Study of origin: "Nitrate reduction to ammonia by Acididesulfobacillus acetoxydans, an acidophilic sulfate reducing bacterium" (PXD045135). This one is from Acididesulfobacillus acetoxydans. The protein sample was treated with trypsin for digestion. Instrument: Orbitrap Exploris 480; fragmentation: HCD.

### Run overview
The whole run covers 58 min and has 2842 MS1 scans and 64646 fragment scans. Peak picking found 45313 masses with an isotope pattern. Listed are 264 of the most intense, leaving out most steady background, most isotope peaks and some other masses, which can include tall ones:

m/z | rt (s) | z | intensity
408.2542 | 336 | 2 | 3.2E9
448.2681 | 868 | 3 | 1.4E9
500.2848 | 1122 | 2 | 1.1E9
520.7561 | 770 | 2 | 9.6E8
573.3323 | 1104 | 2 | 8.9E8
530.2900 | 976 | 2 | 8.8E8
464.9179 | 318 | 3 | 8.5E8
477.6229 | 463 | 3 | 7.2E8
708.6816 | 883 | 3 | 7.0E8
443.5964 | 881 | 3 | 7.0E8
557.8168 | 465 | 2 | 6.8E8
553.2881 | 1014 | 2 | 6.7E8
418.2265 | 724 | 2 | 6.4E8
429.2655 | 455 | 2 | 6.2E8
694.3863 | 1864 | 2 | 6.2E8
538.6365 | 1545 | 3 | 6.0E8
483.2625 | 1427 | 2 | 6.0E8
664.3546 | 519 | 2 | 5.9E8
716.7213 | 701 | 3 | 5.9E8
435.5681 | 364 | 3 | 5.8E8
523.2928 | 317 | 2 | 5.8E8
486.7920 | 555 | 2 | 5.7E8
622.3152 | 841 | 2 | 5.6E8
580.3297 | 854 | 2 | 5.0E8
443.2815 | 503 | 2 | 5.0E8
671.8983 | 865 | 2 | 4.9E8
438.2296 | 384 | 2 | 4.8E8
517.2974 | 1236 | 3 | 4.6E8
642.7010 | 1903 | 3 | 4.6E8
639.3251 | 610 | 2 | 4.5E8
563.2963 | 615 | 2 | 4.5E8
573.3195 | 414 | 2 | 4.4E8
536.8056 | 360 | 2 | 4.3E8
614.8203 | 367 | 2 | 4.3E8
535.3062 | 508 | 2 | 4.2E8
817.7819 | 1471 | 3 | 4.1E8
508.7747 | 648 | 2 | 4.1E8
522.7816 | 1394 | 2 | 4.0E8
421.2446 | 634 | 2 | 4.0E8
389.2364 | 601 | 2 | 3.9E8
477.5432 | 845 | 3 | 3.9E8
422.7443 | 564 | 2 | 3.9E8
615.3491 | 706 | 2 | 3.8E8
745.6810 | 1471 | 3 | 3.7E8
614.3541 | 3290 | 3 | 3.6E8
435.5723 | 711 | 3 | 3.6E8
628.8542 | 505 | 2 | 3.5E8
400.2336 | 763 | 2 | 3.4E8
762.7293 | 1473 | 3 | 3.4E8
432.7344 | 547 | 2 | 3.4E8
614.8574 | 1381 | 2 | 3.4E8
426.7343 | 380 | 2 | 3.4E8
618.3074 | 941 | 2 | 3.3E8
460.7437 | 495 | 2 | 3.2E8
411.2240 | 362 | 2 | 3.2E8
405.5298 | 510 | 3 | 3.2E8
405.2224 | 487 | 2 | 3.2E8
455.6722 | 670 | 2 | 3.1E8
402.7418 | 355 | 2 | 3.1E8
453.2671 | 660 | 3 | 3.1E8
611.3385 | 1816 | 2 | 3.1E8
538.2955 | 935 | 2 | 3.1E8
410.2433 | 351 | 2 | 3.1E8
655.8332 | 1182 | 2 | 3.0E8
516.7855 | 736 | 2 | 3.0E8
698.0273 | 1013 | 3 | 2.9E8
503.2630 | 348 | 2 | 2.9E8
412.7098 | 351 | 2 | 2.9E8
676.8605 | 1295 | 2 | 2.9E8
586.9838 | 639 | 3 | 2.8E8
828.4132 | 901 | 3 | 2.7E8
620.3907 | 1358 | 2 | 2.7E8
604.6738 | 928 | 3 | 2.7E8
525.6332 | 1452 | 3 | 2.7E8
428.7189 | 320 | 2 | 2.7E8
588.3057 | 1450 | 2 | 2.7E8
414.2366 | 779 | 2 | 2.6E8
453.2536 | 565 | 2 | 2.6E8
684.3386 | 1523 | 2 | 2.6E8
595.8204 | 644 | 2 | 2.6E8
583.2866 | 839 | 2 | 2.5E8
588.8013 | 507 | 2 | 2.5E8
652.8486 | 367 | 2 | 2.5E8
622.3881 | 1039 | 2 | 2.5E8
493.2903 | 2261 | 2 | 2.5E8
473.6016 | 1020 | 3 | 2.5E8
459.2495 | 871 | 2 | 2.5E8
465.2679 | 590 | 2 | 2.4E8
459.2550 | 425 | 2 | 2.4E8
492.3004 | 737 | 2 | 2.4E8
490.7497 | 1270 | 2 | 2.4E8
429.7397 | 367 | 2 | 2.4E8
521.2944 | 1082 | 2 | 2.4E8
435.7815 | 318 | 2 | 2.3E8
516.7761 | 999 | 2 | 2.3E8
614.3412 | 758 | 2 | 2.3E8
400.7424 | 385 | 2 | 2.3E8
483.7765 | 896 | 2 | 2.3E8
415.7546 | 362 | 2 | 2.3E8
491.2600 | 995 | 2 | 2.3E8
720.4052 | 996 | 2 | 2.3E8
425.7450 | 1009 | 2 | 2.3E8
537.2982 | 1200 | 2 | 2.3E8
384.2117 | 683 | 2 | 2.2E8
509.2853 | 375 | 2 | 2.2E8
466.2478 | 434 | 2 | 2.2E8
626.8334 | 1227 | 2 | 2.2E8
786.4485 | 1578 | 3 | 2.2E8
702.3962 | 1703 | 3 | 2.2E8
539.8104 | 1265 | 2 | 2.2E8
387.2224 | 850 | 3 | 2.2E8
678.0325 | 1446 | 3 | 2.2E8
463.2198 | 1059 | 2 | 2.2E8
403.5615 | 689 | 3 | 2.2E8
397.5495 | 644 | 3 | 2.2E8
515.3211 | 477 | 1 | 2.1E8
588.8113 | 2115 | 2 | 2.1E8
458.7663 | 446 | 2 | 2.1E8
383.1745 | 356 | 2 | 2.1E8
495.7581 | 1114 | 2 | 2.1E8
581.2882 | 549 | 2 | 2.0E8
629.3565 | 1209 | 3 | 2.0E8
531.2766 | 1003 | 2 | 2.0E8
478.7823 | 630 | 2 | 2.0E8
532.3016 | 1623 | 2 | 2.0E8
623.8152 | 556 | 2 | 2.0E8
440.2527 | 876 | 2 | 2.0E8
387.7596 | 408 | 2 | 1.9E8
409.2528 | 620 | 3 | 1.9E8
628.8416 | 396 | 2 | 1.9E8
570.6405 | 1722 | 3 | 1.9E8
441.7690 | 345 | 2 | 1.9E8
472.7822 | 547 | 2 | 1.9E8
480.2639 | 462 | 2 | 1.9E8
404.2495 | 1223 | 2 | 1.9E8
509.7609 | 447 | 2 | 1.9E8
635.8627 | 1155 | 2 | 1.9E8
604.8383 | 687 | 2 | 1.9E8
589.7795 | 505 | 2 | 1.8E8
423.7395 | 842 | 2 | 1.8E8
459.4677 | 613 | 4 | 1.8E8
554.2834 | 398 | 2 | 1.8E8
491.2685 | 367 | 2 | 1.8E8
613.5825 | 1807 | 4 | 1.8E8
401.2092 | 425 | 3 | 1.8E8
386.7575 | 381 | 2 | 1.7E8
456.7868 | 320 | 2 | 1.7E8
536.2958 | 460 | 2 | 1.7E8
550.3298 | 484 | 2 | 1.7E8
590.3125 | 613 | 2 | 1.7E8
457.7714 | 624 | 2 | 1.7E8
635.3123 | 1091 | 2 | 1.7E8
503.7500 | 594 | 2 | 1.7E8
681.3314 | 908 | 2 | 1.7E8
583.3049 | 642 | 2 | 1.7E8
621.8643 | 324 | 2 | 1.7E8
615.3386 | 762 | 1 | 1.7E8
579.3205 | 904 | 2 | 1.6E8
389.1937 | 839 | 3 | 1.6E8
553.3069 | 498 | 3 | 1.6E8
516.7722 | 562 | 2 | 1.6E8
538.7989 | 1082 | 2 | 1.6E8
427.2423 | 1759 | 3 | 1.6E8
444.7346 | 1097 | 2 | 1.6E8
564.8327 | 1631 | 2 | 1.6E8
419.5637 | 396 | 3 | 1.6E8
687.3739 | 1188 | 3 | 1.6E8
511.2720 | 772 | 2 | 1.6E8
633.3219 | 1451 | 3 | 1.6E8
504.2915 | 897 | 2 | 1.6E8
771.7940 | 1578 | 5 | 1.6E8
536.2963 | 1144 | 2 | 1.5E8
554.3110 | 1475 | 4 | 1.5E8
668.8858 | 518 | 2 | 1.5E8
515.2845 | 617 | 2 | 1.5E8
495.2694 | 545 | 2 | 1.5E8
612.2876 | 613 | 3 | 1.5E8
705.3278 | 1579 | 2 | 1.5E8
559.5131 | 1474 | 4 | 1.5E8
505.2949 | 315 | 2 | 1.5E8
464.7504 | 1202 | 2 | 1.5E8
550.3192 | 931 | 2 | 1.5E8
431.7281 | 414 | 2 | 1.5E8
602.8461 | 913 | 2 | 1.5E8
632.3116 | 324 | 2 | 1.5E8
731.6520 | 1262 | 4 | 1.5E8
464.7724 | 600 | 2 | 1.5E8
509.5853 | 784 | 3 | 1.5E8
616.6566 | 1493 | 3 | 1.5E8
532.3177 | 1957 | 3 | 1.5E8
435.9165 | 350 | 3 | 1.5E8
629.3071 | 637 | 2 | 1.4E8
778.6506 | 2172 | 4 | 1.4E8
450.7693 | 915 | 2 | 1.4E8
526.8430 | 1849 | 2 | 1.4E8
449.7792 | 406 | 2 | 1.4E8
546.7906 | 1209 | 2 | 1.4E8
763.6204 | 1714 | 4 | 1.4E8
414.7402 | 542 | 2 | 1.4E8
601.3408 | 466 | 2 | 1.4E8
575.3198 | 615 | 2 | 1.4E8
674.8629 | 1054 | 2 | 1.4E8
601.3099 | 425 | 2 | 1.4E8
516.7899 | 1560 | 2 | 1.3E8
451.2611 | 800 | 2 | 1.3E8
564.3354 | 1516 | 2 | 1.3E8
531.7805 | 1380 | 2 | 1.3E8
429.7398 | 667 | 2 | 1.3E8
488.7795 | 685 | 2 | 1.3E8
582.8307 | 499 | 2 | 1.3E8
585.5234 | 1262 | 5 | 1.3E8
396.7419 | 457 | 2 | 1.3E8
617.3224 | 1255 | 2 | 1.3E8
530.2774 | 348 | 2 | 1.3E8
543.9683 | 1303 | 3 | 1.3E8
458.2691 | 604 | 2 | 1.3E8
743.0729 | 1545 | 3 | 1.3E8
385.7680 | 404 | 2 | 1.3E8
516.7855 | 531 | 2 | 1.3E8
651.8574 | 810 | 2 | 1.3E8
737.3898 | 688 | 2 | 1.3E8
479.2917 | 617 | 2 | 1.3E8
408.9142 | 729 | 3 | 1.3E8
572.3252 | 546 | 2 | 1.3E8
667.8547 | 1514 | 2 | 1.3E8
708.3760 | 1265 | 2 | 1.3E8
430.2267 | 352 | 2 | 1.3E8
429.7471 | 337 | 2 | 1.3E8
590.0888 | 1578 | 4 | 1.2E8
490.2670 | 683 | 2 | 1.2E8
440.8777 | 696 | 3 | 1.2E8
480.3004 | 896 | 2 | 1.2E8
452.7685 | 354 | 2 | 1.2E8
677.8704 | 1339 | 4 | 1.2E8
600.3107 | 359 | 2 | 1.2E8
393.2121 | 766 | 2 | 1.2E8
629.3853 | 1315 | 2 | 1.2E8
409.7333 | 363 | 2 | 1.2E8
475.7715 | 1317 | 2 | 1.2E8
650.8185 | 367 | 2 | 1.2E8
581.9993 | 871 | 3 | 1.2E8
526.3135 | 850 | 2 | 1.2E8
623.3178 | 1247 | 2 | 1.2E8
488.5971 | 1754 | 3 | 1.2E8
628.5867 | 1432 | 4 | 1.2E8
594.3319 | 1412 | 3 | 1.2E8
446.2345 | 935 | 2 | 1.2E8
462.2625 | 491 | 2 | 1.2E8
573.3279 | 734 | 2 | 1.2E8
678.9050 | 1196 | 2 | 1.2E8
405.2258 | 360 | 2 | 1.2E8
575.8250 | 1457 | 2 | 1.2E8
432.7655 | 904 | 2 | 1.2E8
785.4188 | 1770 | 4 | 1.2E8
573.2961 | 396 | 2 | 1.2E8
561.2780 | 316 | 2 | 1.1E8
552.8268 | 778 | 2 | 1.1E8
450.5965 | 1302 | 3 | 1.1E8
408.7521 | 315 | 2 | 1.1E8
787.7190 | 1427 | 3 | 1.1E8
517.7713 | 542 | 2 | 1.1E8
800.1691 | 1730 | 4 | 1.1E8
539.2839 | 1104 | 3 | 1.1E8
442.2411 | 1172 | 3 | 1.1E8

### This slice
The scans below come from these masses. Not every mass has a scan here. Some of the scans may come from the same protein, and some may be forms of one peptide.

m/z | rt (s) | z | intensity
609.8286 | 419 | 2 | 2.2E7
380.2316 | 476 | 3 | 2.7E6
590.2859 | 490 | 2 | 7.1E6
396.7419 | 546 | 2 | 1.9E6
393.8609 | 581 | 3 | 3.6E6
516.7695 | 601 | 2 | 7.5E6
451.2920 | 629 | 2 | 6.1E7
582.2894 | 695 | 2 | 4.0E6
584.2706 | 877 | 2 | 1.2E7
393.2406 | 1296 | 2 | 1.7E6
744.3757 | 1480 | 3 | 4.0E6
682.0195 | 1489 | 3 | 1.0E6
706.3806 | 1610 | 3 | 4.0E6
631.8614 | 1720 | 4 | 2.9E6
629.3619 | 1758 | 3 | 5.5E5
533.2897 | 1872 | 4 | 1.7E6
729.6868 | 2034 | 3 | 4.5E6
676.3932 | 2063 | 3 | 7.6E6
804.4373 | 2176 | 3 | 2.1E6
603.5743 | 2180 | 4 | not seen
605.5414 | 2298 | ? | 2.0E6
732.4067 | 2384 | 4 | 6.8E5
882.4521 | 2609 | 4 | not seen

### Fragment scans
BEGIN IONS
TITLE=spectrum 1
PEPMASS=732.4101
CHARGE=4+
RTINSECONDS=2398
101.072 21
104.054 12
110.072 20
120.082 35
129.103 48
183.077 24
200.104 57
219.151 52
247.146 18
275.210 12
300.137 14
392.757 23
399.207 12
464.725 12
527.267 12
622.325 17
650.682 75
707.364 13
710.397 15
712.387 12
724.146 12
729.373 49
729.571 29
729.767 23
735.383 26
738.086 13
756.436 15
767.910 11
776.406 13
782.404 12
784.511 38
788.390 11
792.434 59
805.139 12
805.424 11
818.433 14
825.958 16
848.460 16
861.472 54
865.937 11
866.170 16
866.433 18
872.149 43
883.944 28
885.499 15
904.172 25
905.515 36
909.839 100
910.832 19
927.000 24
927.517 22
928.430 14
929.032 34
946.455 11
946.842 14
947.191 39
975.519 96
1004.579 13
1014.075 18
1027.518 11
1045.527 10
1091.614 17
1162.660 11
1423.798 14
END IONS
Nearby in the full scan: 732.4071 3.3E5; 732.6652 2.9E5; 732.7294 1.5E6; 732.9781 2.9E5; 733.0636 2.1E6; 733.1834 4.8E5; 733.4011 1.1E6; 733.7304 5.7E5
What each peak is: {"y15++": 885.50, "y16++ +S": 929.03, "y18++ +AV": 1014.08, "y23+++": 872.15, "y24+++ +L": 909.84, "b2 +AQ": 200.10, "b25+++": 927.52, "y1-H2O": 129.10, "b2-NH3": 183.08, "b10-NH3++": 527.27, "imm. Q": 101.07}
Best candidate: AQLSDQEKAVSDLQENLRLLTEKLGK
Chance of being right: 60%
Competing matches: other, probability 40%
Protein: PspA/IM30 family (DEACI_2451, A0A8S0WGD1), if the peptide is right
Likely interfering peptide: VFPMAVQFNASVIGLTMDKK (3+), giving b2 247.15, y2 275.21, y5 622.33, y7 792.43, y8 905.52, y10 1091.61, y11 1162.66

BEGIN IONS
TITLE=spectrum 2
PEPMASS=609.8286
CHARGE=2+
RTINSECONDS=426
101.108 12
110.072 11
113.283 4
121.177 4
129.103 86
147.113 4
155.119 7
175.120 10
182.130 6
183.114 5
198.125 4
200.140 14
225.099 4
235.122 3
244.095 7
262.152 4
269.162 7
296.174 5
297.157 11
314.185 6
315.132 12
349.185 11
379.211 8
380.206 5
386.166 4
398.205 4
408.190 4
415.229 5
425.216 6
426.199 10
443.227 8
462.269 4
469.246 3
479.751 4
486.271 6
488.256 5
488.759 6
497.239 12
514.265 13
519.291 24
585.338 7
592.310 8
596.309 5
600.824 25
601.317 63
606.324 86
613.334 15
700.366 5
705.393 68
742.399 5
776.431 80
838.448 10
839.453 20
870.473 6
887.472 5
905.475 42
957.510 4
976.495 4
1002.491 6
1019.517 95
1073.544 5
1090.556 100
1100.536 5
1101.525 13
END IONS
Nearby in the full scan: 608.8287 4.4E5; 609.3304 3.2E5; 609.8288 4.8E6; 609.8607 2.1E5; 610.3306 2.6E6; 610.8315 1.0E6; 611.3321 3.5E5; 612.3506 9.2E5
What each peak is: {"y1 +R": 175.12, "y2 +S": 262.15, "y3 +S": 349.19, "y4 +L": 462.27, "y5 +G": 519.29, "y6 +S": 606.32, "y7 +V": 705.39, "y8 +A": 776.43, "y9 +E": 905.48, "y10 +N": 1019.52, "y11 +A": 1090.56, "b2 +KA": 200.14, "b3 +N": 314.19, "b4 +E": 443.23, "b5 +A": 514.27, "b6 +V": 613.33, "b7 +S": 700.37, "b9 +GL": 870.47, "b10 +S": 957.51, "y8-NH3++": 380.21, "y10-NH3": 1002.49, "b2-H2O": 182.13, "b2-NH3": 183.11, "b3-H2O": 296.17, "b3-NH3": 297.16, "b4-H2O": 425.22, "b4-NH3": 426.20, "b5-NH3": 497.24, "b6-NH3": 596.31, "a1": 101.11, "a4": 415.23, "a5": 486.27, "a6": 585.34, "prec-H2O++": 600.82, "prec-NH3++": 601.32, "int NE": 244.10, "int ANE": 315.13, "int ANEA": 386.17}
Best candidate: KANEAVSGLSSR
Chance of being right: 99%
Competing matches: none found
Protein: PspA/IM30 family (DEACI_2451, A0A8S0WGD1)

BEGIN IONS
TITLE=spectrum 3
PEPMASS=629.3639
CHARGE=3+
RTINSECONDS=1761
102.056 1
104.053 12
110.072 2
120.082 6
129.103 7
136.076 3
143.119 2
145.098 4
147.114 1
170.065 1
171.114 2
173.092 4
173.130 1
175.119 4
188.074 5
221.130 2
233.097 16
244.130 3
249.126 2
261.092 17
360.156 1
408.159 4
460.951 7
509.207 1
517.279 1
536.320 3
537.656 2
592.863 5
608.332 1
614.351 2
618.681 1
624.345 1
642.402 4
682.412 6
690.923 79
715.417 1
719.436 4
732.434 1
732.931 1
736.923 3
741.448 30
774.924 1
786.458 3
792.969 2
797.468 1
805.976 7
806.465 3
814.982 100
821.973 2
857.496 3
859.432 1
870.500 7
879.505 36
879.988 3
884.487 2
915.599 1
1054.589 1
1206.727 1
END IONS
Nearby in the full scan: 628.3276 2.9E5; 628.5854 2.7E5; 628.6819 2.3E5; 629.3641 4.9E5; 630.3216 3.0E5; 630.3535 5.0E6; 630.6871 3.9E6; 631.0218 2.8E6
What each peak is: {"y1 +K": 147.11, "y8": 915.60, "y13++": 736.92, "y14++ +V": 786.46, "y15++ +A": 821.97, "y16++ +A": 857.50, "b2 +TA": 173.09, "b3 +A": 244.13, "y1-H2O": 129.10, "a2": 145.10, "imm. E": 102.06}
Best candidate: TAAAVEDELAQLKASLKK
Chance of being right: 90%
Competing matches: none found
Protein: PspA/IM30 family (DEACI_2451, A0A8S0WGD1)

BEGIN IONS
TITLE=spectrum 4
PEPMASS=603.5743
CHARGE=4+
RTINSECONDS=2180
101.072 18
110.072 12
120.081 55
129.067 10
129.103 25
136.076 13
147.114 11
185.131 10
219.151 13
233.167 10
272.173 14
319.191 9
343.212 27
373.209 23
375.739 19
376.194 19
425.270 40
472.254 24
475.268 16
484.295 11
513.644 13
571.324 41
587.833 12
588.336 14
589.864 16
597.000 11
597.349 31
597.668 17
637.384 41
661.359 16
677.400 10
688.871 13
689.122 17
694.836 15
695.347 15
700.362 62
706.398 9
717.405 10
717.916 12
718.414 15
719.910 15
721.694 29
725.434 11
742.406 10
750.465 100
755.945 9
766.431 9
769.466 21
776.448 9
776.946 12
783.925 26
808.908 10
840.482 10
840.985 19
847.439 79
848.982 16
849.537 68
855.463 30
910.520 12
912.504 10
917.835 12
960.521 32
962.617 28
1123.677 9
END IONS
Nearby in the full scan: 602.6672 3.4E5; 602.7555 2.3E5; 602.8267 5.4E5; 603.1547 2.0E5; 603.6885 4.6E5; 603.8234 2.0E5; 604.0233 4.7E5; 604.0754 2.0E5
What each peak is: {"y1 +K": 147.11, "y3 +PE": 373.21, "y12++": 694.84, "b4": 484.30, "b6 +LQ": 725.43, "b8 +AN": 910.52, "y1-H2O": 129.10, "b2-NH3++": 120.08, "a3": 343.21, "imm. Q": 101.07}
Best candidate: VRDLLQANIMDIVNKAEDPEK
Chance of being right: 90%
Competing matches: none found
Protein: PspA/IM30 family (DEACI_2451, A0A8S0WGD1)
Likely interfering peptide: RQLAPAIVLFEVEAPR (3+), giving y2 272.17, y4 472.25, y5 571.32, b6 637.38, b7 750.47, y7 847.44, b8 849.54, y8 960.52, b9 962.62

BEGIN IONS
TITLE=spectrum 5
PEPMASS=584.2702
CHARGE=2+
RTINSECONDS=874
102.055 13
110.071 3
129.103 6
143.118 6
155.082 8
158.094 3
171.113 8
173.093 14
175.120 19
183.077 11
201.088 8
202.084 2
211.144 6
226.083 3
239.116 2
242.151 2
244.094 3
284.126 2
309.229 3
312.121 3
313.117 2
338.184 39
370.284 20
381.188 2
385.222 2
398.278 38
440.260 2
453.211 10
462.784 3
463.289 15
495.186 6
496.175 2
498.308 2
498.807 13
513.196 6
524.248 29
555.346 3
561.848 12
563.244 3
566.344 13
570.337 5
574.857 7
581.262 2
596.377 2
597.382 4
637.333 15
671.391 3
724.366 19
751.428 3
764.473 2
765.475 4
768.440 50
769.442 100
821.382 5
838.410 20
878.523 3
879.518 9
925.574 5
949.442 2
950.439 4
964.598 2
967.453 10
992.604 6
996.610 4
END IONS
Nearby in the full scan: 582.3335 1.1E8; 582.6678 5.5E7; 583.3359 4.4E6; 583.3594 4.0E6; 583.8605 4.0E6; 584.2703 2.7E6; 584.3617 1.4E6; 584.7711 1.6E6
What each peak is: {"y1 +R": 175.12, "y2 +Y": 338.18, "y3 +D": 453.21, "y4 +A": 524.25, "y5 +L": 637.33, "y6 +S": 724.37, "y7 +N": 838.41, "y8 +E": 967.45, "b2 +EA": 201.09, "y1-NH3": 158.09, "y7-NH3": 821.38, "y8-H2O": 949.44, "b2-H2O": 183.08, "b3-H2O": 312.12, "b5-H2O": 513.20, "a1": 102.06, "a2": 173.09}
Best candidate: EAENSLADYR
Chance of being right: 99%
Competing matches: none found
Protein: PspA/IM30 family (DEACI_2451, A0A8S0WGD1)

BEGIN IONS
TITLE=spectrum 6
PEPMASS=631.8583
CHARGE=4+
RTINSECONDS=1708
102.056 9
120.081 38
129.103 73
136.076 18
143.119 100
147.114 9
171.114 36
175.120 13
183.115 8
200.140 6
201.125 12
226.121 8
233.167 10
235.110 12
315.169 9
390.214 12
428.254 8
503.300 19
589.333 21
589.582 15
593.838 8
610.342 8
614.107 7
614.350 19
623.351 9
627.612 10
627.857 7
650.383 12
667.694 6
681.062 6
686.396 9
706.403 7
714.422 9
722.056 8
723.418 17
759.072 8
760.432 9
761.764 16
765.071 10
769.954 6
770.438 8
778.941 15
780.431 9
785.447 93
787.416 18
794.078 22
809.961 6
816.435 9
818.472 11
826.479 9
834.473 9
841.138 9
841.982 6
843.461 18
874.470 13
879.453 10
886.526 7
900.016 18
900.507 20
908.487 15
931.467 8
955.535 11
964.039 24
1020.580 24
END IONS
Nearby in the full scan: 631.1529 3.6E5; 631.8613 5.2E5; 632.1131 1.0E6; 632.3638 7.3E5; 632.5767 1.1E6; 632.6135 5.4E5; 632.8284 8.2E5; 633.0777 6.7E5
What each peak is: {"y1 +R": 175.12, "y3 +SQ": 390.21, "y4 +I": 503.30, "y6 +KE": 760.43, "y7 +N": 874.47, "y10++ +QAL": 593.84, "y11++ +I": 650.38, "y12++ +K": 714.42, "y13++ +E": 778.94, "y14++ +E": 843.46, "y15++ +L": 900.02, "y16++ +Q": 964.04, "y17++ +I": 1020.58, "y18+++ +K": 723.42, "y19+++ +D": 761.76, "y20+++ +A": 785.45, "y20++++": 589.33, "y21+++ +V": 818.47, "b2 +AV": 171.11, "y13-NH3++": 770.44, "y14-H2O++": 834.47, "y16-NH3++": 955.54, "a2": 143.12, "prec-NH3++++": 627.61, "int IS-H2O": 183.12, "int IS": 201.13, "int ADK": 315.17, "int ADKI": 428.25, "imm. E": 102.06, "y20++++ isotope": 589.58, "prec-NH3++++ isotope": 627.86}
Best candidate: AVADKIQLEEKIQALNKEISQR
Chance of being right: 99%
Competing matches: none found
Protein: PspA/IM30 family (DEACI_2451, A0A8S0WGD1)

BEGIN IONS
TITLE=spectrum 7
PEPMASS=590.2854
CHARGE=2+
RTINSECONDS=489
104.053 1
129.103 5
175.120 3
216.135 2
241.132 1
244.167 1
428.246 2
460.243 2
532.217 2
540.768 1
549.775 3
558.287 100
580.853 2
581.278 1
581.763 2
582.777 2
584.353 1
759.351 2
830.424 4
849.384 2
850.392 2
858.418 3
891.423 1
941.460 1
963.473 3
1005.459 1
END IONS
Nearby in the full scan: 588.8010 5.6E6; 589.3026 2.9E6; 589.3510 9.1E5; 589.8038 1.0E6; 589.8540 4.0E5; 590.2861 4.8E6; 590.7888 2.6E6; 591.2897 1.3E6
What each peak is: {"y1 +R": 175.12, "y7++": 460.24, "b4": 532.22, "b6 +NL": 759.35, "b7 +V": 858.42, "b8 +M[Oxidation]": 1005.46, "y5-CH4SO": 584.35, "y7-CH4SO++": 428.25, "b8-CH4SO": 941.46, "a7": 830.42, "prec-CH4SO++": 558.29, "prec-H2O++": 581.28, "imm. M": 104.05}
Best candidate: MERDNLVM[Oxidation]R
Chance of being right: 90%
Competing matches: none found
Protein: PspA/IM30 family (DEACI_2451, A0A8S0WGD1)

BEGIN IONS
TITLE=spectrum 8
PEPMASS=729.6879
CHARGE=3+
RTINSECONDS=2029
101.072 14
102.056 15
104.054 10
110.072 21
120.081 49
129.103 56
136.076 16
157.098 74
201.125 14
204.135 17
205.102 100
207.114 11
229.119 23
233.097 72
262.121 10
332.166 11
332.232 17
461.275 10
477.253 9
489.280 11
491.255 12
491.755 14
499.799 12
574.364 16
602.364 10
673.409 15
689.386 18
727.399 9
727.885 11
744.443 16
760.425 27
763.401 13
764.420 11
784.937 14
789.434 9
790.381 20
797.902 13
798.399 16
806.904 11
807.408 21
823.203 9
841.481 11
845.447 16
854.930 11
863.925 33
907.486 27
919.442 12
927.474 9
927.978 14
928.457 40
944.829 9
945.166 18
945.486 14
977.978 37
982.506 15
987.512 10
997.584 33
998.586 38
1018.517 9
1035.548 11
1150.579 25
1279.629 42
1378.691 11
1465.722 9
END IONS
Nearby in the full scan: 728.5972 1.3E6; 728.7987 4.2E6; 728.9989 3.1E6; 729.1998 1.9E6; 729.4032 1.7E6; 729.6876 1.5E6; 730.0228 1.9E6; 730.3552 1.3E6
What each peak is: {"y2 +GK": 204.14, "y3 +K": 332.23, "y4 +E": 461.28, "y5 +L": 574.36, "y6 +D": 689.39, "y7 +A": 760.43, "y8 +F": 907.49, "y9 +Q": 1035.55, "y10 +D": 1150.58, "y11 +E": 1279.63, "y12 +V": 1378.69, "y13 +S": 1465.72, "y14++ +N": 790.38, "y15++ +F": 863.93, "y17++ +VE": 977.98, "b2 +TM": 233.10, "b3 +V": 332.17, "y1-H2O": 129.10, "y9-NH3": 1018.52, "y16-H2O++": 919.44, "a2": 205.10, "int VE-CO": 201.13, "int VE": 229.12, "int FN": 262.12, "imm. Q": 101.07, "imm. E": 102.06, "imm. M": 104.05, "imm. F": 120.08}
Best candidate: TMVEFNSVEDQFADLEKGK
Chance of being right: 99%
Competing matches: none found
Protein: PspA/IM30 family (DEACI_2451, A0A8S0WGD1)

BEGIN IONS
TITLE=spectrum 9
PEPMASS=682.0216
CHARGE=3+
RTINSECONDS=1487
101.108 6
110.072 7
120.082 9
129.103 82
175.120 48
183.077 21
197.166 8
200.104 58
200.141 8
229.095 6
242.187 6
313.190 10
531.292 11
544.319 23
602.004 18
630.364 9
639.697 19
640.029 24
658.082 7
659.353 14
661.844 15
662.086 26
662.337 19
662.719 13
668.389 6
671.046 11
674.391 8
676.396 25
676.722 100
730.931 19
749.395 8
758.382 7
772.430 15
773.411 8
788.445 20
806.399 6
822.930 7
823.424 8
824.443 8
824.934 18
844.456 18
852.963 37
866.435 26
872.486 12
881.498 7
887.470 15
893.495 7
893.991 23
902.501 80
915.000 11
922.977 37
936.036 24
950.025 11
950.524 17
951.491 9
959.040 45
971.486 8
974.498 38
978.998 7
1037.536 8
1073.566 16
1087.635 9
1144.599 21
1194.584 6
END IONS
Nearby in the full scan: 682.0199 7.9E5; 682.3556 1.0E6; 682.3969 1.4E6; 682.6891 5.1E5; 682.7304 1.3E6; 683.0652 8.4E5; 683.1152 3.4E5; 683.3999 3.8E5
What each peak is: {"y1 +R": 175.12, "y4 +ENL": 531.29, "y5 +Q": 659.35, "y6 +L": 772.43, "y7 +D": 887.47, "y8 +S": 974.50, "y9 +V": 1073.57, "y10 +A": 1144.60, "y15++": 866.44, "y16++ +L": 922.98, "b2 +AQ": 200.10, "b3 +L": 313.19, "b9": 971.49, "b2-NH3": 183.08, "imm. K": 101.11}
Best candidate: AQLSDQEKAVSDLQENLR
Chance of being right: 99%
Competing matches: none found
Protein: PspA/IM30 family (DEACI_2451, A0A8S0WGD1)

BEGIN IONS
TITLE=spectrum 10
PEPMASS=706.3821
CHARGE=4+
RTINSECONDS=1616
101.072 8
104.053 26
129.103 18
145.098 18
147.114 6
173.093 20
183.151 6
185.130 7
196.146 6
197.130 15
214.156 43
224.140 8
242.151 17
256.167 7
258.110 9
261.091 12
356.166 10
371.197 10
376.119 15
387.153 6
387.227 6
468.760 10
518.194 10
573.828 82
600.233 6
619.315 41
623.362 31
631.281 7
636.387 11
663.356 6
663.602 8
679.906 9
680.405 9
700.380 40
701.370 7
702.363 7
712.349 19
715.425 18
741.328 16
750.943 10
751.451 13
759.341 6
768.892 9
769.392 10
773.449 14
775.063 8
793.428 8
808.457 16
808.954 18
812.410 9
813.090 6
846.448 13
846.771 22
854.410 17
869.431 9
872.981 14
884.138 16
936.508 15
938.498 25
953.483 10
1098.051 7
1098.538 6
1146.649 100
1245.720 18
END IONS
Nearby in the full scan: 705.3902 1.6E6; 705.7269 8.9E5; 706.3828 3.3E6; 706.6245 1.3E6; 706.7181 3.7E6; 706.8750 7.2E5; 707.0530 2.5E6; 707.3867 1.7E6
What each peak is: {"y1 +K": 147.11, "y10++": 619.32, "y12++ +AD": 712.35, "y13++ +L": 768.89, "y14++ +S": 812.41, "y15++ +N": 869.43, "y19++": 1098.05, "y20+++ +K": 775.06, "y22+++ +TL": 846.45, "y23+++ +L": 884.14, "y23++++": 663.36, "b2 +TA": 173.09, "b4 +LT": 387.23, "b15++": 793.43, "y1-H2O": 129.10, "a2": 145.10, "imm. Q": 101.07, "y23++++ isotope": 663.60, "y13++ isotope": 769.39}
Best candidate: TALTLKKEAENSLADYRAQLSDQEK
Chance of being right: 90%
Competing matches: none found
Protein: PspA/IM30 family (DEACI_2451, A0A8S0WGD1)
Likely interfering peptide: QIMEDAAIVPIYHSKVFR (3+), giving b2 242.15, y5 636.39, b7 759.34, y6 773.45, y7 936.51, y9 1146.65, y10 1245.72

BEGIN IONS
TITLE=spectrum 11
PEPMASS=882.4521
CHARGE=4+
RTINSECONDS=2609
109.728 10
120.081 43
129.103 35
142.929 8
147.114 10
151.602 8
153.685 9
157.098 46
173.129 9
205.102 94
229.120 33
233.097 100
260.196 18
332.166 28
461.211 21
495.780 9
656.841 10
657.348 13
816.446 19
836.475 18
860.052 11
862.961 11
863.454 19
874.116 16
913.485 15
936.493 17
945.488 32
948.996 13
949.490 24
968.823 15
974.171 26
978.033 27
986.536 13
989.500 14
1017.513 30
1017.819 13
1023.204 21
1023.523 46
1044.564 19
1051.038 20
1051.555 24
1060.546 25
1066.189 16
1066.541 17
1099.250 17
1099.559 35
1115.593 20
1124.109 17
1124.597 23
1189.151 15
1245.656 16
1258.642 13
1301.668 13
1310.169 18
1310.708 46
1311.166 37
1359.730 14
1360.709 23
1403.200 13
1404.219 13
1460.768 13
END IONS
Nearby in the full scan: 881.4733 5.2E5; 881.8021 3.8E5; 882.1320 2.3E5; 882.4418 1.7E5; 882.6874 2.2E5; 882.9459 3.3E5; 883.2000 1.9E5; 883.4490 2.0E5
What each peak is: {"y1 +K": 147.11, "y2 +L": 260.20, "y7": 816.45, "y8 +E": 945.49, "y9 +V": 1044.56, "y10 +A": 1115.59, "y16++": 836.48, "y21++": 1124.11, "y23++ +DQ": 1245.66, "y24++ +E": 1310.17, "y25++ +V": 1359.73, "y26++ +S": 1403.20, "b2 +TM": 233.10, "b3 +V": 332.17, "b4 +E": 461.21, "y1-H2O": 129.10, "y24-NH3++": 1301.67, "a2": 205.10, "imm. F": 120.08}
Best candidate: TMVEFNSVEDQFADLEKGKTAAAVEDELAQLK
Chance of being right: 90%
Competing matches: none found
Protein: PspA/IM30 family (DEACI_2451, A0A8S0WGD1)

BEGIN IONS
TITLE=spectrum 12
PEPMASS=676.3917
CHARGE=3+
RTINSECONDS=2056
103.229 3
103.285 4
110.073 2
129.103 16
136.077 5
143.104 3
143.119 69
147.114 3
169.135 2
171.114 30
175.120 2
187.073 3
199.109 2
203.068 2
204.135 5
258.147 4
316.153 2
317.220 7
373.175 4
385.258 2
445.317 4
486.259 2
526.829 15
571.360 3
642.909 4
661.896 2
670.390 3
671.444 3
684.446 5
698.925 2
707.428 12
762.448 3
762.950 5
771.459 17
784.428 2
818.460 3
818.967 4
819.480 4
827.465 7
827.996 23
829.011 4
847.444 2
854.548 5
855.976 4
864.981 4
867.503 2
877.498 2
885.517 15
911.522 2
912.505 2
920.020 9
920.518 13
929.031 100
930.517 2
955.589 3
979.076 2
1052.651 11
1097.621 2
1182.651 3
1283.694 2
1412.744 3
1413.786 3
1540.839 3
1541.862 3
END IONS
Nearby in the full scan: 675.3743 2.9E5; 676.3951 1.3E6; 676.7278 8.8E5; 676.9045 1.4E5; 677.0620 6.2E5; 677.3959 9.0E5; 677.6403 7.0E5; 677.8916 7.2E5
What each peak is: {"y1 +K": 147.11, "y2 +G": 204.14, "y3 +L": 317.22, "y4 +K": 445.32, "y11++": 642.91, "y12++ +E": 707.43, "y13++ +Q": 771.46, "y14++ +L": 828.00, "y15++ +D": 885.52, "y16++ +S": 929.03, "b2 +AV": 171.11, "b3 +S": 258.15, "b4 +D": 373.18, "b5 +L": 486.26, "b15++": 855.98, "y1-H2O": 129.10, "y12-NH3++": 698.93, "y13-H2O++": 762.45, "y13-NH3++": 762.95, "y14-NH3++": 819.48, "y16-H2O++": 920.02, "y16-NH3++": 920.52, "a2": 143.12, "prec-H2O+++": 670.39, "int SD": 203.07, "int SDL": 316.15}
Best candidate: AVSDLQENLRLLTEKLGK
Chance of being right: 99%
Competing matches: none found
Protein: PspA/IM30 family (DEACI_2451, A0A8S0WGD1)
Likely interfering peptide: EGIPTGLLSVPLR (2+), giving y1 175.12, b2 187.07, y3 385.26, y5 571.36, y6 684.45, y8 854.55, y10 1052.65

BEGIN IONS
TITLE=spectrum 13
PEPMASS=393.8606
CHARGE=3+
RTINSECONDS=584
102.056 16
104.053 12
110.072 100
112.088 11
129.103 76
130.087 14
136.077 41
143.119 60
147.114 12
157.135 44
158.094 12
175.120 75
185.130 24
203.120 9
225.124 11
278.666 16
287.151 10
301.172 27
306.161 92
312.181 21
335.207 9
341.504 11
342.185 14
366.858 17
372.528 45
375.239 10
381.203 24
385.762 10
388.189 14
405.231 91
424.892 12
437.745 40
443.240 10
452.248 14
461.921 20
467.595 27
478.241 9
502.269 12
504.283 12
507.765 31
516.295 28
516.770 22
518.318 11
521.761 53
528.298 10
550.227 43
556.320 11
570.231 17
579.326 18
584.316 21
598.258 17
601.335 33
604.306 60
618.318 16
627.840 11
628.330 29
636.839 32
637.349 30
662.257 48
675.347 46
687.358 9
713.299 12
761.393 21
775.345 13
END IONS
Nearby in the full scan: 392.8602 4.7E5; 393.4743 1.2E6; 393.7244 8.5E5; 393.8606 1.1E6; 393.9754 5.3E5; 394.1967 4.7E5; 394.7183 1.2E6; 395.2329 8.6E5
What each peak is: {"y1 +R": 175.12, "y2 +M": 306.16, "y3 +V": 405.23, "y3++": 203.12, "y4 +L": 518.32, "y7++ +RDN": 452.25, "y8++ +E": 516.77, "b5": 662.26, "b6 +L": 775.35, "y1-NH3": 158.09, "y7-H2O++": 443.24, "y8-H2O++": 507.77, "b5-CH4SO": 598.26, "prec-CH4SO+++": 372.53, "prec-NH3+++": 388.19, "imm. E": 102.06, "imm. M": 104.05, "imm. R-NH3": 112.09}
Best candidate: M[Oxidation]ERDNLVMR
Chance of being right: 99%
Competing matches: none found
Protein: PspA/IM30 family (DEACI_2451, A0A8S0WGD1)

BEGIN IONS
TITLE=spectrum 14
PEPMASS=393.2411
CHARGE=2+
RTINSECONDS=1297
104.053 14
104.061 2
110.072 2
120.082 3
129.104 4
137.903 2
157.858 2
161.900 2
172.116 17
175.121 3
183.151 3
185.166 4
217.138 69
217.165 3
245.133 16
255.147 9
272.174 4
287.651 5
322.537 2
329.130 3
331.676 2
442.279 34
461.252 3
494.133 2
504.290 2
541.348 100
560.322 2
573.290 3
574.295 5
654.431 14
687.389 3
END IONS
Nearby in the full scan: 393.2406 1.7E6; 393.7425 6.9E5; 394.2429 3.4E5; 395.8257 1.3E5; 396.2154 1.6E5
What each peak is: {"y1 +R": 175.12, "y2 +P": 272.17, "y4 +GL": 442.28, "y5 +V": 541.35, "y6 +I": 654.43, "b2 +MI": 245.13, "y2-NH3": 255.15, "a2": 217.14, "imm. M": 104.05}
Best candidate: MIVGLPR
Chance of being right: 99%
Competing matches: none found
Protein: Alanine dehydrogenase (DEACI_1162, A0A8S0W2B4)

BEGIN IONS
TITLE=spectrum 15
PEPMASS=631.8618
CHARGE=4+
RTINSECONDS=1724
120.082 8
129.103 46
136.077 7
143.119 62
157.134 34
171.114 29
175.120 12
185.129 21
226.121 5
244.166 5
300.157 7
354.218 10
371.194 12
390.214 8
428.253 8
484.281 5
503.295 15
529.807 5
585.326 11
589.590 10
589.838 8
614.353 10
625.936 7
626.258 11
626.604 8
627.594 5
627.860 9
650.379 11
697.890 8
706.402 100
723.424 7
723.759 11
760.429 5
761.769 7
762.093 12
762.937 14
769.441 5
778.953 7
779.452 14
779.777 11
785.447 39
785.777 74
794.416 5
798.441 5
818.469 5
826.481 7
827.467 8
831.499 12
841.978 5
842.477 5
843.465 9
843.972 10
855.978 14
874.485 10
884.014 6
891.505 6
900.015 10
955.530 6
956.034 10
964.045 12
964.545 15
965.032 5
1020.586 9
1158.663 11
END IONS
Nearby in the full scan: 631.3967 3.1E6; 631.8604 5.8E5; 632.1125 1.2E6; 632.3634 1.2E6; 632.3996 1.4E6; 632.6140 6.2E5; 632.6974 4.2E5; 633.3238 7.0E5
Same precursor as scan 6 and at about the same time. Shared peaks include scan 6's y14++, y15++, y16++, y17++, y18+++, y19+++, y20+++ and y21+++.
What each peak is: {"y1 +R": 175.12, "y3 +SQ": 390.21, "y4 +I": 503.30, "y6 +KE": 760.43, "y7 +N": 874.49, "y9++ +AL": 529.81, "y11++ +IQ": 650.38, "y13++ +EK": 778.95, "y14++ +E": 843.47, "y15++ +L": 900.02, "y16++ +Q": 964.05, "y17++ +I": 1020.59, "y18+++ +K": 723.42, "y19+++ +D": 761.77, "y20+++ +A": 785.45, "y21+++ +V": 818.47, "b2 +AV": 171.11, "b14++": 769.44, "y10-NH3++": 585.33, "y15-NH3++": 891.51, "y16-NH3++": 955.53, "a2": 143.12, "int ADKI": 428.25, "y18+++ isotope": 723.76, "y20+++ isotope": 785.78, "y14++ isotope": 843.97, "y16-NH3++ isotope": 956.03, "y16++ isotope": 964.55}
Best candidate: AVADKIQLEEKIQALNKEISQR
Chance of being right: 99%
Competing matches: none found
Protein: PspA/IM30 family (DEACI_2451, A0A8S0WGD1)
Likely interfering peptide: ALADLPGVNNVEVSLAGKK (3+), giving b2 185.13, b4 371.19, b5 484.28, y8 831.50, y11 1158.66

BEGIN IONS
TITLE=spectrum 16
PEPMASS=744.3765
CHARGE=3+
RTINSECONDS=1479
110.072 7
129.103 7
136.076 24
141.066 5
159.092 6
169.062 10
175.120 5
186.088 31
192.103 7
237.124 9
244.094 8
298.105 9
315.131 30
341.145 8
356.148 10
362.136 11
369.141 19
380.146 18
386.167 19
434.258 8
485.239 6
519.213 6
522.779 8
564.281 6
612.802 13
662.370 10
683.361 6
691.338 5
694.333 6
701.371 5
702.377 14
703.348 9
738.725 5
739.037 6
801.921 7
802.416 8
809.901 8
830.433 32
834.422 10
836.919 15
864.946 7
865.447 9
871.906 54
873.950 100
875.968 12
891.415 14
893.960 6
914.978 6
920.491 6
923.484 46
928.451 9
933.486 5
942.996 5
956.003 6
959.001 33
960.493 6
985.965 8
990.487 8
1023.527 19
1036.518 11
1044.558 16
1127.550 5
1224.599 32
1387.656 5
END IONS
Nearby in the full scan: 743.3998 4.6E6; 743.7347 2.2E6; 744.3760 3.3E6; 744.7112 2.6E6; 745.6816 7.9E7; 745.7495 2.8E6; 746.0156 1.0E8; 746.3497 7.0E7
What each peak is: {"y3 +RMK": 434.26, "y5 +ID": 662.37, "y7 +GD": 834.42, "y9 +PL": 1044.56, "y9++": 522.78, "y14++": 801.92, "y15++ +G": 830.43, "y16++ +S": 873.95, "y17++ +V": 923.48, "y18++ +A": 959.00, "y19++ +E": 1023.53, "b2 +AN": 186.09, "b3 +E": 315.13, "b4 +A": 386.17, "b5 +V": 485.24, "y1-H2O": 129.10, "y16-H2O++": 864.95, "y17-NH3++": 914.98, "b2-NH3": 169.06, "b3-NH3": 298.11, "b4-NH3": 369.14, "int NE": 244.09, "y14++ isotope": 802.42, "y16-H2O++ isotope": 865.45}
Best candidate: ANEAVSGLSSRDPLGDIDRMK
Chance of being right: 99%
Competing matches: none found
Protein: PspA/IM30 family (DEACI_2451, A0A8S0WGD1)

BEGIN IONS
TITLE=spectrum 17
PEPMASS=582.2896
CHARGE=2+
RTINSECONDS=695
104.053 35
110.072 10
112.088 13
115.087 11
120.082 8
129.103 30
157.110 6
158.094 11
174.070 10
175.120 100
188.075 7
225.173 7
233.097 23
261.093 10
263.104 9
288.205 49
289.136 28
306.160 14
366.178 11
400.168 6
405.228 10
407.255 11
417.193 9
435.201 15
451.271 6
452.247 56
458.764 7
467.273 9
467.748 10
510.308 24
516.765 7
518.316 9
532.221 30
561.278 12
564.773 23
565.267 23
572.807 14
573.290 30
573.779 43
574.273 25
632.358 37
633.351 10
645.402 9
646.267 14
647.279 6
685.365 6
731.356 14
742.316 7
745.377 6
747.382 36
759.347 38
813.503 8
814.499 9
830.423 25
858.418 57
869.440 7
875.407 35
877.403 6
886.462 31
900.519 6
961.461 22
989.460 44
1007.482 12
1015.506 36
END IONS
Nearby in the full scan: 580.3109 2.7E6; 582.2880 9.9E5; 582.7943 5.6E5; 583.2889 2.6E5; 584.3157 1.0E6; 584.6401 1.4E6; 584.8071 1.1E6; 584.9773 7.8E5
Against scan 7, the neutral mass is about 15.99 Da lighter. Shared peaks include that scan's b4, b6, b7 and y1. Shifted by that mass, divided by the ion's charge: that scan's b8 to 989.46, y7++ to 452.25.
What each peak is: {"y1 +R": 175.12, "y2 +M": 306.16, "y3 +V": 405.23, "y4 +L": 518.32, "y5 +N": 632.36, "y6 +D": 747.38, "y7++ +R": 452.25, "y8++ +E": 516.77, "b2 +ME": 261.09, "b3 +R": 417.19, "b4 +D": 532.22, "b5 +N": 646.27, "b6 +L": 759.35, "b7 +V": 858.42, "b8 +M": 989.46, "y1-H2O": 157.11, "y1-NH3": 158.09, "y2-NH3": 289.14, "y7-NH3": 886.46, "y8-NH3": 1015.51, "b3-NH3": 400.17, "b6-NH3": 742.32, "a2": 233.10, "a6": 731.36, "a7": 830.42, "a8": 961.46, "prec-H2O++": 573.29, "prec-NH3++": 573.78, "imm. M": 104.05, "imm. R-NH3": 112.09}
Best candidate: MERDNLVMR
Chance of being right: 99%
Competing matches: none found
Protein: PspA/IM30 family (DEACI_2451, A0A8S0WGD1)

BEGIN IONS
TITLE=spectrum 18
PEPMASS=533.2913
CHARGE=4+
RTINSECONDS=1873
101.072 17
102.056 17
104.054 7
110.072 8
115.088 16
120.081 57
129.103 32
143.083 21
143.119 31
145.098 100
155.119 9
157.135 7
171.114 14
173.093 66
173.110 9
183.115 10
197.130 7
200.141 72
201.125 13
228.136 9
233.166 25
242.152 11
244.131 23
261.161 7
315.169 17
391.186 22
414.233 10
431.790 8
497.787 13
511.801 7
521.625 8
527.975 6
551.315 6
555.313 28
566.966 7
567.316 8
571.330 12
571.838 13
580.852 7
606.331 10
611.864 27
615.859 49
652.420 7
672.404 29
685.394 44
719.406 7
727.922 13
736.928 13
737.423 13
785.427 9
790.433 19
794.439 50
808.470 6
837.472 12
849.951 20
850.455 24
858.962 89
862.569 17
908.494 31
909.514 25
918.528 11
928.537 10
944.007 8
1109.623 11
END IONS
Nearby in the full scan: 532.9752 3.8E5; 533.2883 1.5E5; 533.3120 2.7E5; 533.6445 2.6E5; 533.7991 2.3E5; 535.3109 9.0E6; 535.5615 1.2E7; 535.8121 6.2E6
Against scan 3, this peptide measures about 244.07 Da heavier. Shared peaks include scan 3's b2 and b3. Shifted by that mass, divided by the ion's charge: that scan's y1 to 391.19 (y3 here), y13++ to 858.96 (y15++ here), y14++ to 908.49 (y16++ here), y15++ to 944.01 (y17++ here).
What each peak is: {"y3 +KDE": 391.19, "y6 +SLK": 719.41, "y7 +A": 790.43, "y8 +K": 918.53, "y11++ +AQL": 615.86, "y12++ +L": 672.40, "y13++ +E": 736.93, "y14++ +D": 794.44, "y15++ +E": 858.96, "y16++ +V": 908.49, "y17++ +A": 944.01, "b2 +TA": 173.09, "b3 +A": 244.13, "b4 +A": 315.17, "b5 +V": 414.23, "y10-H2O++": 571.33, "y13-H2O++": 727.92, "y14-H2O++": 785.43, "y15-H2O++": 849.95, "y15-NH3++": 850.46, "a2": 145.10, "int AA-CO": 115.09, "int AA": 143.08, "int AV-CO": 143.12, "int AV": 171.11, "int SL-H2O": 183.12, "int KA": 200.14, "int SL": 201.13, "int QL": 242.15, "imm. Q": 101.07, "imm. E": 102.06, "y13++ isotope": 737.42}
Best candidate: TAAAVEDELAQLKASLKKDE
Chance of being right: 99%
Competing matches: none found
Protein: PspA/IM30 family (DEACI_2451, A0A8S0WGD1)

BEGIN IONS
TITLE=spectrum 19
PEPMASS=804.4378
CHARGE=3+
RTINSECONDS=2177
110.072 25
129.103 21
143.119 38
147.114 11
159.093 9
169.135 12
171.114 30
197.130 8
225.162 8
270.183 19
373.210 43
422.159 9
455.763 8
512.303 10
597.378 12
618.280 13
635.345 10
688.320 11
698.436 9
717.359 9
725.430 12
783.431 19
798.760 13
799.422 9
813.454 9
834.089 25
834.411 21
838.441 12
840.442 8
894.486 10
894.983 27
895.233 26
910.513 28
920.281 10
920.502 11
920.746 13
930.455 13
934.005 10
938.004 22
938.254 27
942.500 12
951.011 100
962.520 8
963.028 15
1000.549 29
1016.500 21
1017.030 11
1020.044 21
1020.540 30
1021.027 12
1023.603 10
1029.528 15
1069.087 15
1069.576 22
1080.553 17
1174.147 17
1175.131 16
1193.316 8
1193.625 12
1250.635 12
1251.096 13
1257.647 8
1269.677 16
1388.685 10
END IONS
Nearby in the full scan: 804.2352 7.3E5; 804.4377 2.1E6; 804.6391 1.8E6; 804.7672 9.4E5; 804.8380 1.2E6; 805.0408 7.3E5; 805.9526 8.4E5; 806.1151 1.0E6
Same neutral mass as scan 4, in a different charge state and at about the same time. The peaks in common include that scan's b6, b8, y1 and y3.
What each peak is: {"y1 +K": 147.11, "y3 +PE": 373.21, "y6 +AED": 688.32, "y8 +NK": 930.46, "y9 +V": 1029.53, "y11 +DI": 1257.65, "y12 +M": 1388.69, "y18++": 1021.03, "b5": 597.38, "b6 +Q": 725.43, "b8 +AN": 910.51, "b8++": 455.76, "b9 +I": 1023.60, "b9++": 512.30, "b11 +MD": 1269.68, "b11++": 635.35, "b17++": 962.52, "b18++ +D": 1020.04, "y1-H2O": 129.10, "prec-NH3+++": 798.76, "b17++ isotope": 963.03, "b18++ isotope": 1020.54}
Best candidate: VRDLLQANIMDIVNKAEDPEK
Chance of being right: 90%
Competing matches: none found
Protein: PspA/IM30 family (DEACI_2451, A0A8S0WGD1)

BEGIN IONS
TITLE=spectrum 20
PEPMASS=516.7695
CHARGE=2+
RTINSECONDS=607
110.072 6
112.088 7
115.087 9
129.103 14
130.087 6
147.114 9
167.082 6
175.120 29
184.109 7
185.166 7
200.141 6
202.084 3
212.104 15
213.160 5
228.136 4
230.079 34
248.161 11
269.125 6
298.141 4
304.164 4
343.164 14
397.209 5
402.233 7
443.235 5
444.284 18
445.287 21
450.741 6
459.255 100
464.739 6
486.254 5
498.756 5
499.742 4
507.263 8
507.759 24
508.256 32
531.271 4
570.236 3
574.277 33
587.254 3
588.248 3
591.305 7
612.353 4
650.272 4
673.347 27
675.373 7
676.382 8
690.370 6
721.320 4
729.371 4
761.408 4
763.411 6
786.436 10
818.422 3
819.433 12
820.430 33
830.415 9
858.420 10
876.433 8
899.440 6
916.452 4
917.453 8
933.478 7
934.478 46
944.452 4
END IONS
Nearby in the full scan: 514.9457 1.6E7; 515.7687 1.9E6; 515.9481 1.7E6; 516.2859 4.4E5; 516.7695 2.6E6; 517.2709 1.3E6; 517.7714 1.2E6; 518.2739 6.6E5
What each peak is: {"y1 +R": 175.12, "y2 +E": 304.16, "y4 +MR": 591.31, "y5 +V": 690.37, "y6++ +L": 402.23, "y7++ +N": 459.26, "b2 +DN": 230.08, "b3 +L": 343.16, "b6 +VMR": 729.37, "b7 +E": 858.42, "y3-NH3": 443.24, "y4-NH3": 574.28, "y5-NH3": 673.35, "y6-NH3": 786.44, "y7-NH3++": 450.74, "a2": 202.08, "prec-H2O++": 507.76, "prec-NH3++": 508.26, "int LV-CO": 185.17, "int NL-CO": 200.14, "int LV": 213.16, "int NL": 228.14, "imm. R-NH3": 112.09}
Best candidate: DNLVMRER
Chance of being right: 99%
Competing matches: none found
Protein: PspA/IM30 family (DEACI_2451, A0A8S0WGD1)

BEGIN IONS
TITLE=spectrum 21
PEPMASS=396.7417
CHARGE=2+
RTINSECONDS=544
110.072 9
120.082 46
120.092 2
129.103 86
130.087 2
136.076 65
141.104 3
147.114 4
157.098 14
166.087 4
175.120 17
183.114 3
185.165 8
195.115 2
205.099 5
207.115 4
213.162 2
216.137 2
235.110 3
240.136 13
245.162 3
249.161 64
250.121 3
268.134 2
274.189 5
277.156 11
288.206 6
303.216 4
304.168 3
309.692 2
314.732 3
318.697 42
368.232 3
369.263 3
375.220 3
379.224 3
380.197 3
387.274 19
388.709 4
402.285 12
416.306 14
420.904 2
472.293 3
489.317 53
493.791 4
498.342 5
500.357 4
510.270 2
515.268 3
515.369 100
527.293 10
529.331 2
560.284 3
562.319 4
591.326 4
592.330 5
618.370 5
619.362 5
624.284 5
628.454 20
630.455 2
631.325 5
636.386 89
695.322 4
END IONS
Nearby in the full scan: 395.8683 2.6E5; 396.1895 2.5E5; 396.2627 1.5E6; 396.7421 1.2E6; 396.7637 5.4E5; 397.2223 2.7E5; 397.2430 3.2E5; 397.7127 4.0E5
What each peak is: {"y1 +R": 175.12, "y2 +V": 274.19, "y3 +K": 402.29, "y4 +S": 489.32, "y4++": 245.16, "y5 +F": 636.39, "y5++": 318.70, "y6++ +V": 368.23, "b2 +GV": 157.10, "b3 +F": 304.17, "b6 +SKV": 618.37, "y4-NH3": 472.29, "y5-NH3": 619.36, "y5-H2O++": 309.69, "a2": 129.10, "int FS-CO": 207.12, "int SK": 216.14, "int FS": 235.11, "imm. F": 120.08}
Best candidate: GVFSKVR
Chance of being right: 99%
Competing matches: none found
Protein: PspA/IM30 family (DEACI_2451, A0A8S0WGD1)

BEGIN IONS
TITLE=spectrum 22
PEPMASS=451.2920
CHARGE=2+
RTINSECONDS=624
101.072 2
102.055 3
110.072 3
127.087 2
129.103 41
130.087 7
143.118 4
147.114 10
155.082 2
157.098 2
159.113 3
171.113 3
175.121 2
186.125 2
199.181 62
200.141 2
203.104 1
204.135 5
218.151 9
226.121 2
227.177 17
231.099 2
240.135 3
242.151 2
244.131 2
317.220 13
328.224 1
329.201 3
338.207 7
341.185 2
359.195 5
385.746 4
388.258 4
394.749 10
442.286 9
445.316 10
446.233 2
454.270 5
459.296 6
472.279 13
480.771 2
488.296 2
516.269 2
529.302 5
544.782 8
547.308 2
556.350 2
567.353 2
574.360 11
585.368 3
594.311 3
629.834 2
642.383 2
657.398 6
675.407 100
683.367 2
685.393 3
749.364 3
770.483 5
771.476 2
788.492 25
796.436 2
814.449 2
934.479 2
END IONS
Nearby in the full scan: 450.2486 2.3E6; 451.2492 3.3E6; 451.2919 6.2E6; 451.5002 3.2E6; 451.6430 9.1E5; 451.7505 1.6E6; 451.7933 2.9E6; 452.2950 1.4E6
Against scan 12, this peptide measures about 1125.58 Da lighter. The peaks in common include that scan's y1, y2, y3 and y4.
What each peak is: {"y1 +K": 147.11, "y2 +G": 204.14, "y3 +L": 317.22, "y4 +K": 445.32, "y5 +E": 574.36, "y6 +T": 675.41, "y6++": 338.21, "y7 +L": 788.49, "y7++": 394.75, "b2 +LL": 227.18, "b3 +T": 328.22, "b5 +EK": 585.37, "y1-H2O": 129.10, "y1-NH3": 130.09, "y2-H2O": 186.13, "y5-H2O": 556.35, "y6-H2O": 657.40, "y6-H2O++": 329.20, "y7-H2O": 770.48, "y7-H2O++": 385.75, "b5-H2O": 567.35, "a2": 199.18, "prec-H2O++": 442.29, "int LG-CO": 143.12, "int LG": 171.11, "int TE-CO": 203.10, "int TE": 231.10, "int TEK-H2O": 341.19, "int TEK": 359.20, "int LTEK": 472.28, "imm. E": 102.06}
Best candidate: LLTEKLGK
Chance of being right: 99%
Competing matches: none found
Protein: PspA/IM30 family (DEACI_2451, A0A8S0WGD1)

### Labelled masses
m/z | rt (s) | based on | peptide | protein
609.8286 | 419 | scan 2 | KANEAVSGLSSR | PspA/IM30 family (A0A8S0WGD1)
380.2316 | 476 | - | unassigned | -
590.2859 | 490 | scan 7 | MERDNLVM[Oxidation]R | PspA/IM30 family (A0A8S0WGD1)
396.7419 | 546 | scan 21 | GVFSKVR | PspA/IM30 family (A0A8S0WGD1)
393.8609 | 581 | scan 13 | M[Oxidation]ERDNLVMR | PspA/IM30 family (A0A8S0WGD1)
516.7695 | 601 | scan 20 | DNLVMRER | PspA/IM30 family (A0A8S0WGD1)
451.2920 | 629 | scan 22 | LLTEKLGK | PspA/IM30 family (A0A8S0WGD1)
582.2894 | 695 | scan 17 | MERDNLVMR | PspA/IM30 family (A0A8S0WGD1)
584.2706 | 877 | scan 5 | EAENSLADYR | PspA/IM30 family (A0A8S0WGD1)
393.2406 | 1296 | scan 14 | MIVGLPR | Alanine dehydrogenase (A0A8S0W2B4)
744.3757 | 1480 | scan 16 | ANEAVSGLSSRDPLGDIDRMK | PspA/IM30 family (A0A8S0WGD1)
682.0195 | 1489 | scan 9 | AQLSDQEKAVSDLQENLR | PspA/IM30 family (A0A8S0WGD1)
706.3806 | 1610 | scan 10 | TALTLKKEAENSLADYRAQLSDQEK | PspA/IM30 family (A0A8S0WGD1)
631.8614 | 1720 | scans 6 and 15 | AVADKIQLEEKIQALNKEISQR | PspA/IM30 family (A0A8S0WGD1)
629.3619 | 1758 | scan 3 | TAAAVEDELAQLKASLKK | PspA/IM30 family (A0A8S0WGD1)
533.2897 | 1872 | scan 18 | TAAAVEDELAQLKASLKKDE | PspA/IM30 family (A0A8S0WGD1)
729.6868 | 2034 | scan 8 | TMVEFNSVEDQFADLEKGK | PspA/IM30 family (A0A8S0WGD1)
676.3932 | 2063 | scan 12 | AVSDLQENLRLLTEKLGK | PspA/IM30 family (A0A8S0WGD1)
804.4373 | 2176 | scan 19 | VRDLLQANIMDIVNKAEDPEK | PspA/IM30 family (A0A8S0WGD1)
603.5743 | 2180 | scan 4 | VRDLLQANIMDIVNKAEDPEK | PspA/IM30 family (A0A8S0WGD1)
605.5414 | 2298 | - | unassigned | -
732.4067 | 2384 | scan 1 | AQLSDQEKAVSDLQENLRLLTEKLGK (uncertain) | PspA/IM30 family (A0A8S0WGD1), if the peptide is right
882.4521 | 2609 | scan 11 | TMVEFNSVEDQFADLEKGKTAAAVEDELAQLK | PspA/IM30 family (A0A8S0WGD1)

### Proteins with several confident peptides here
- Scans 2, 3, 4, 5, 6, 7, 8, 9, 10, 11, 12, 13, 15, 16, 17, 18, 19, 20, 21 and 22: 16 peptides of PspA/IM30 family (DEACI_2451, A0A8S0WGD1). These scans cover residues 16-41, 64-85, 103-145, 148-158, 165-186 and 201-239 of its 239 residues. Scan 1 may belong here too.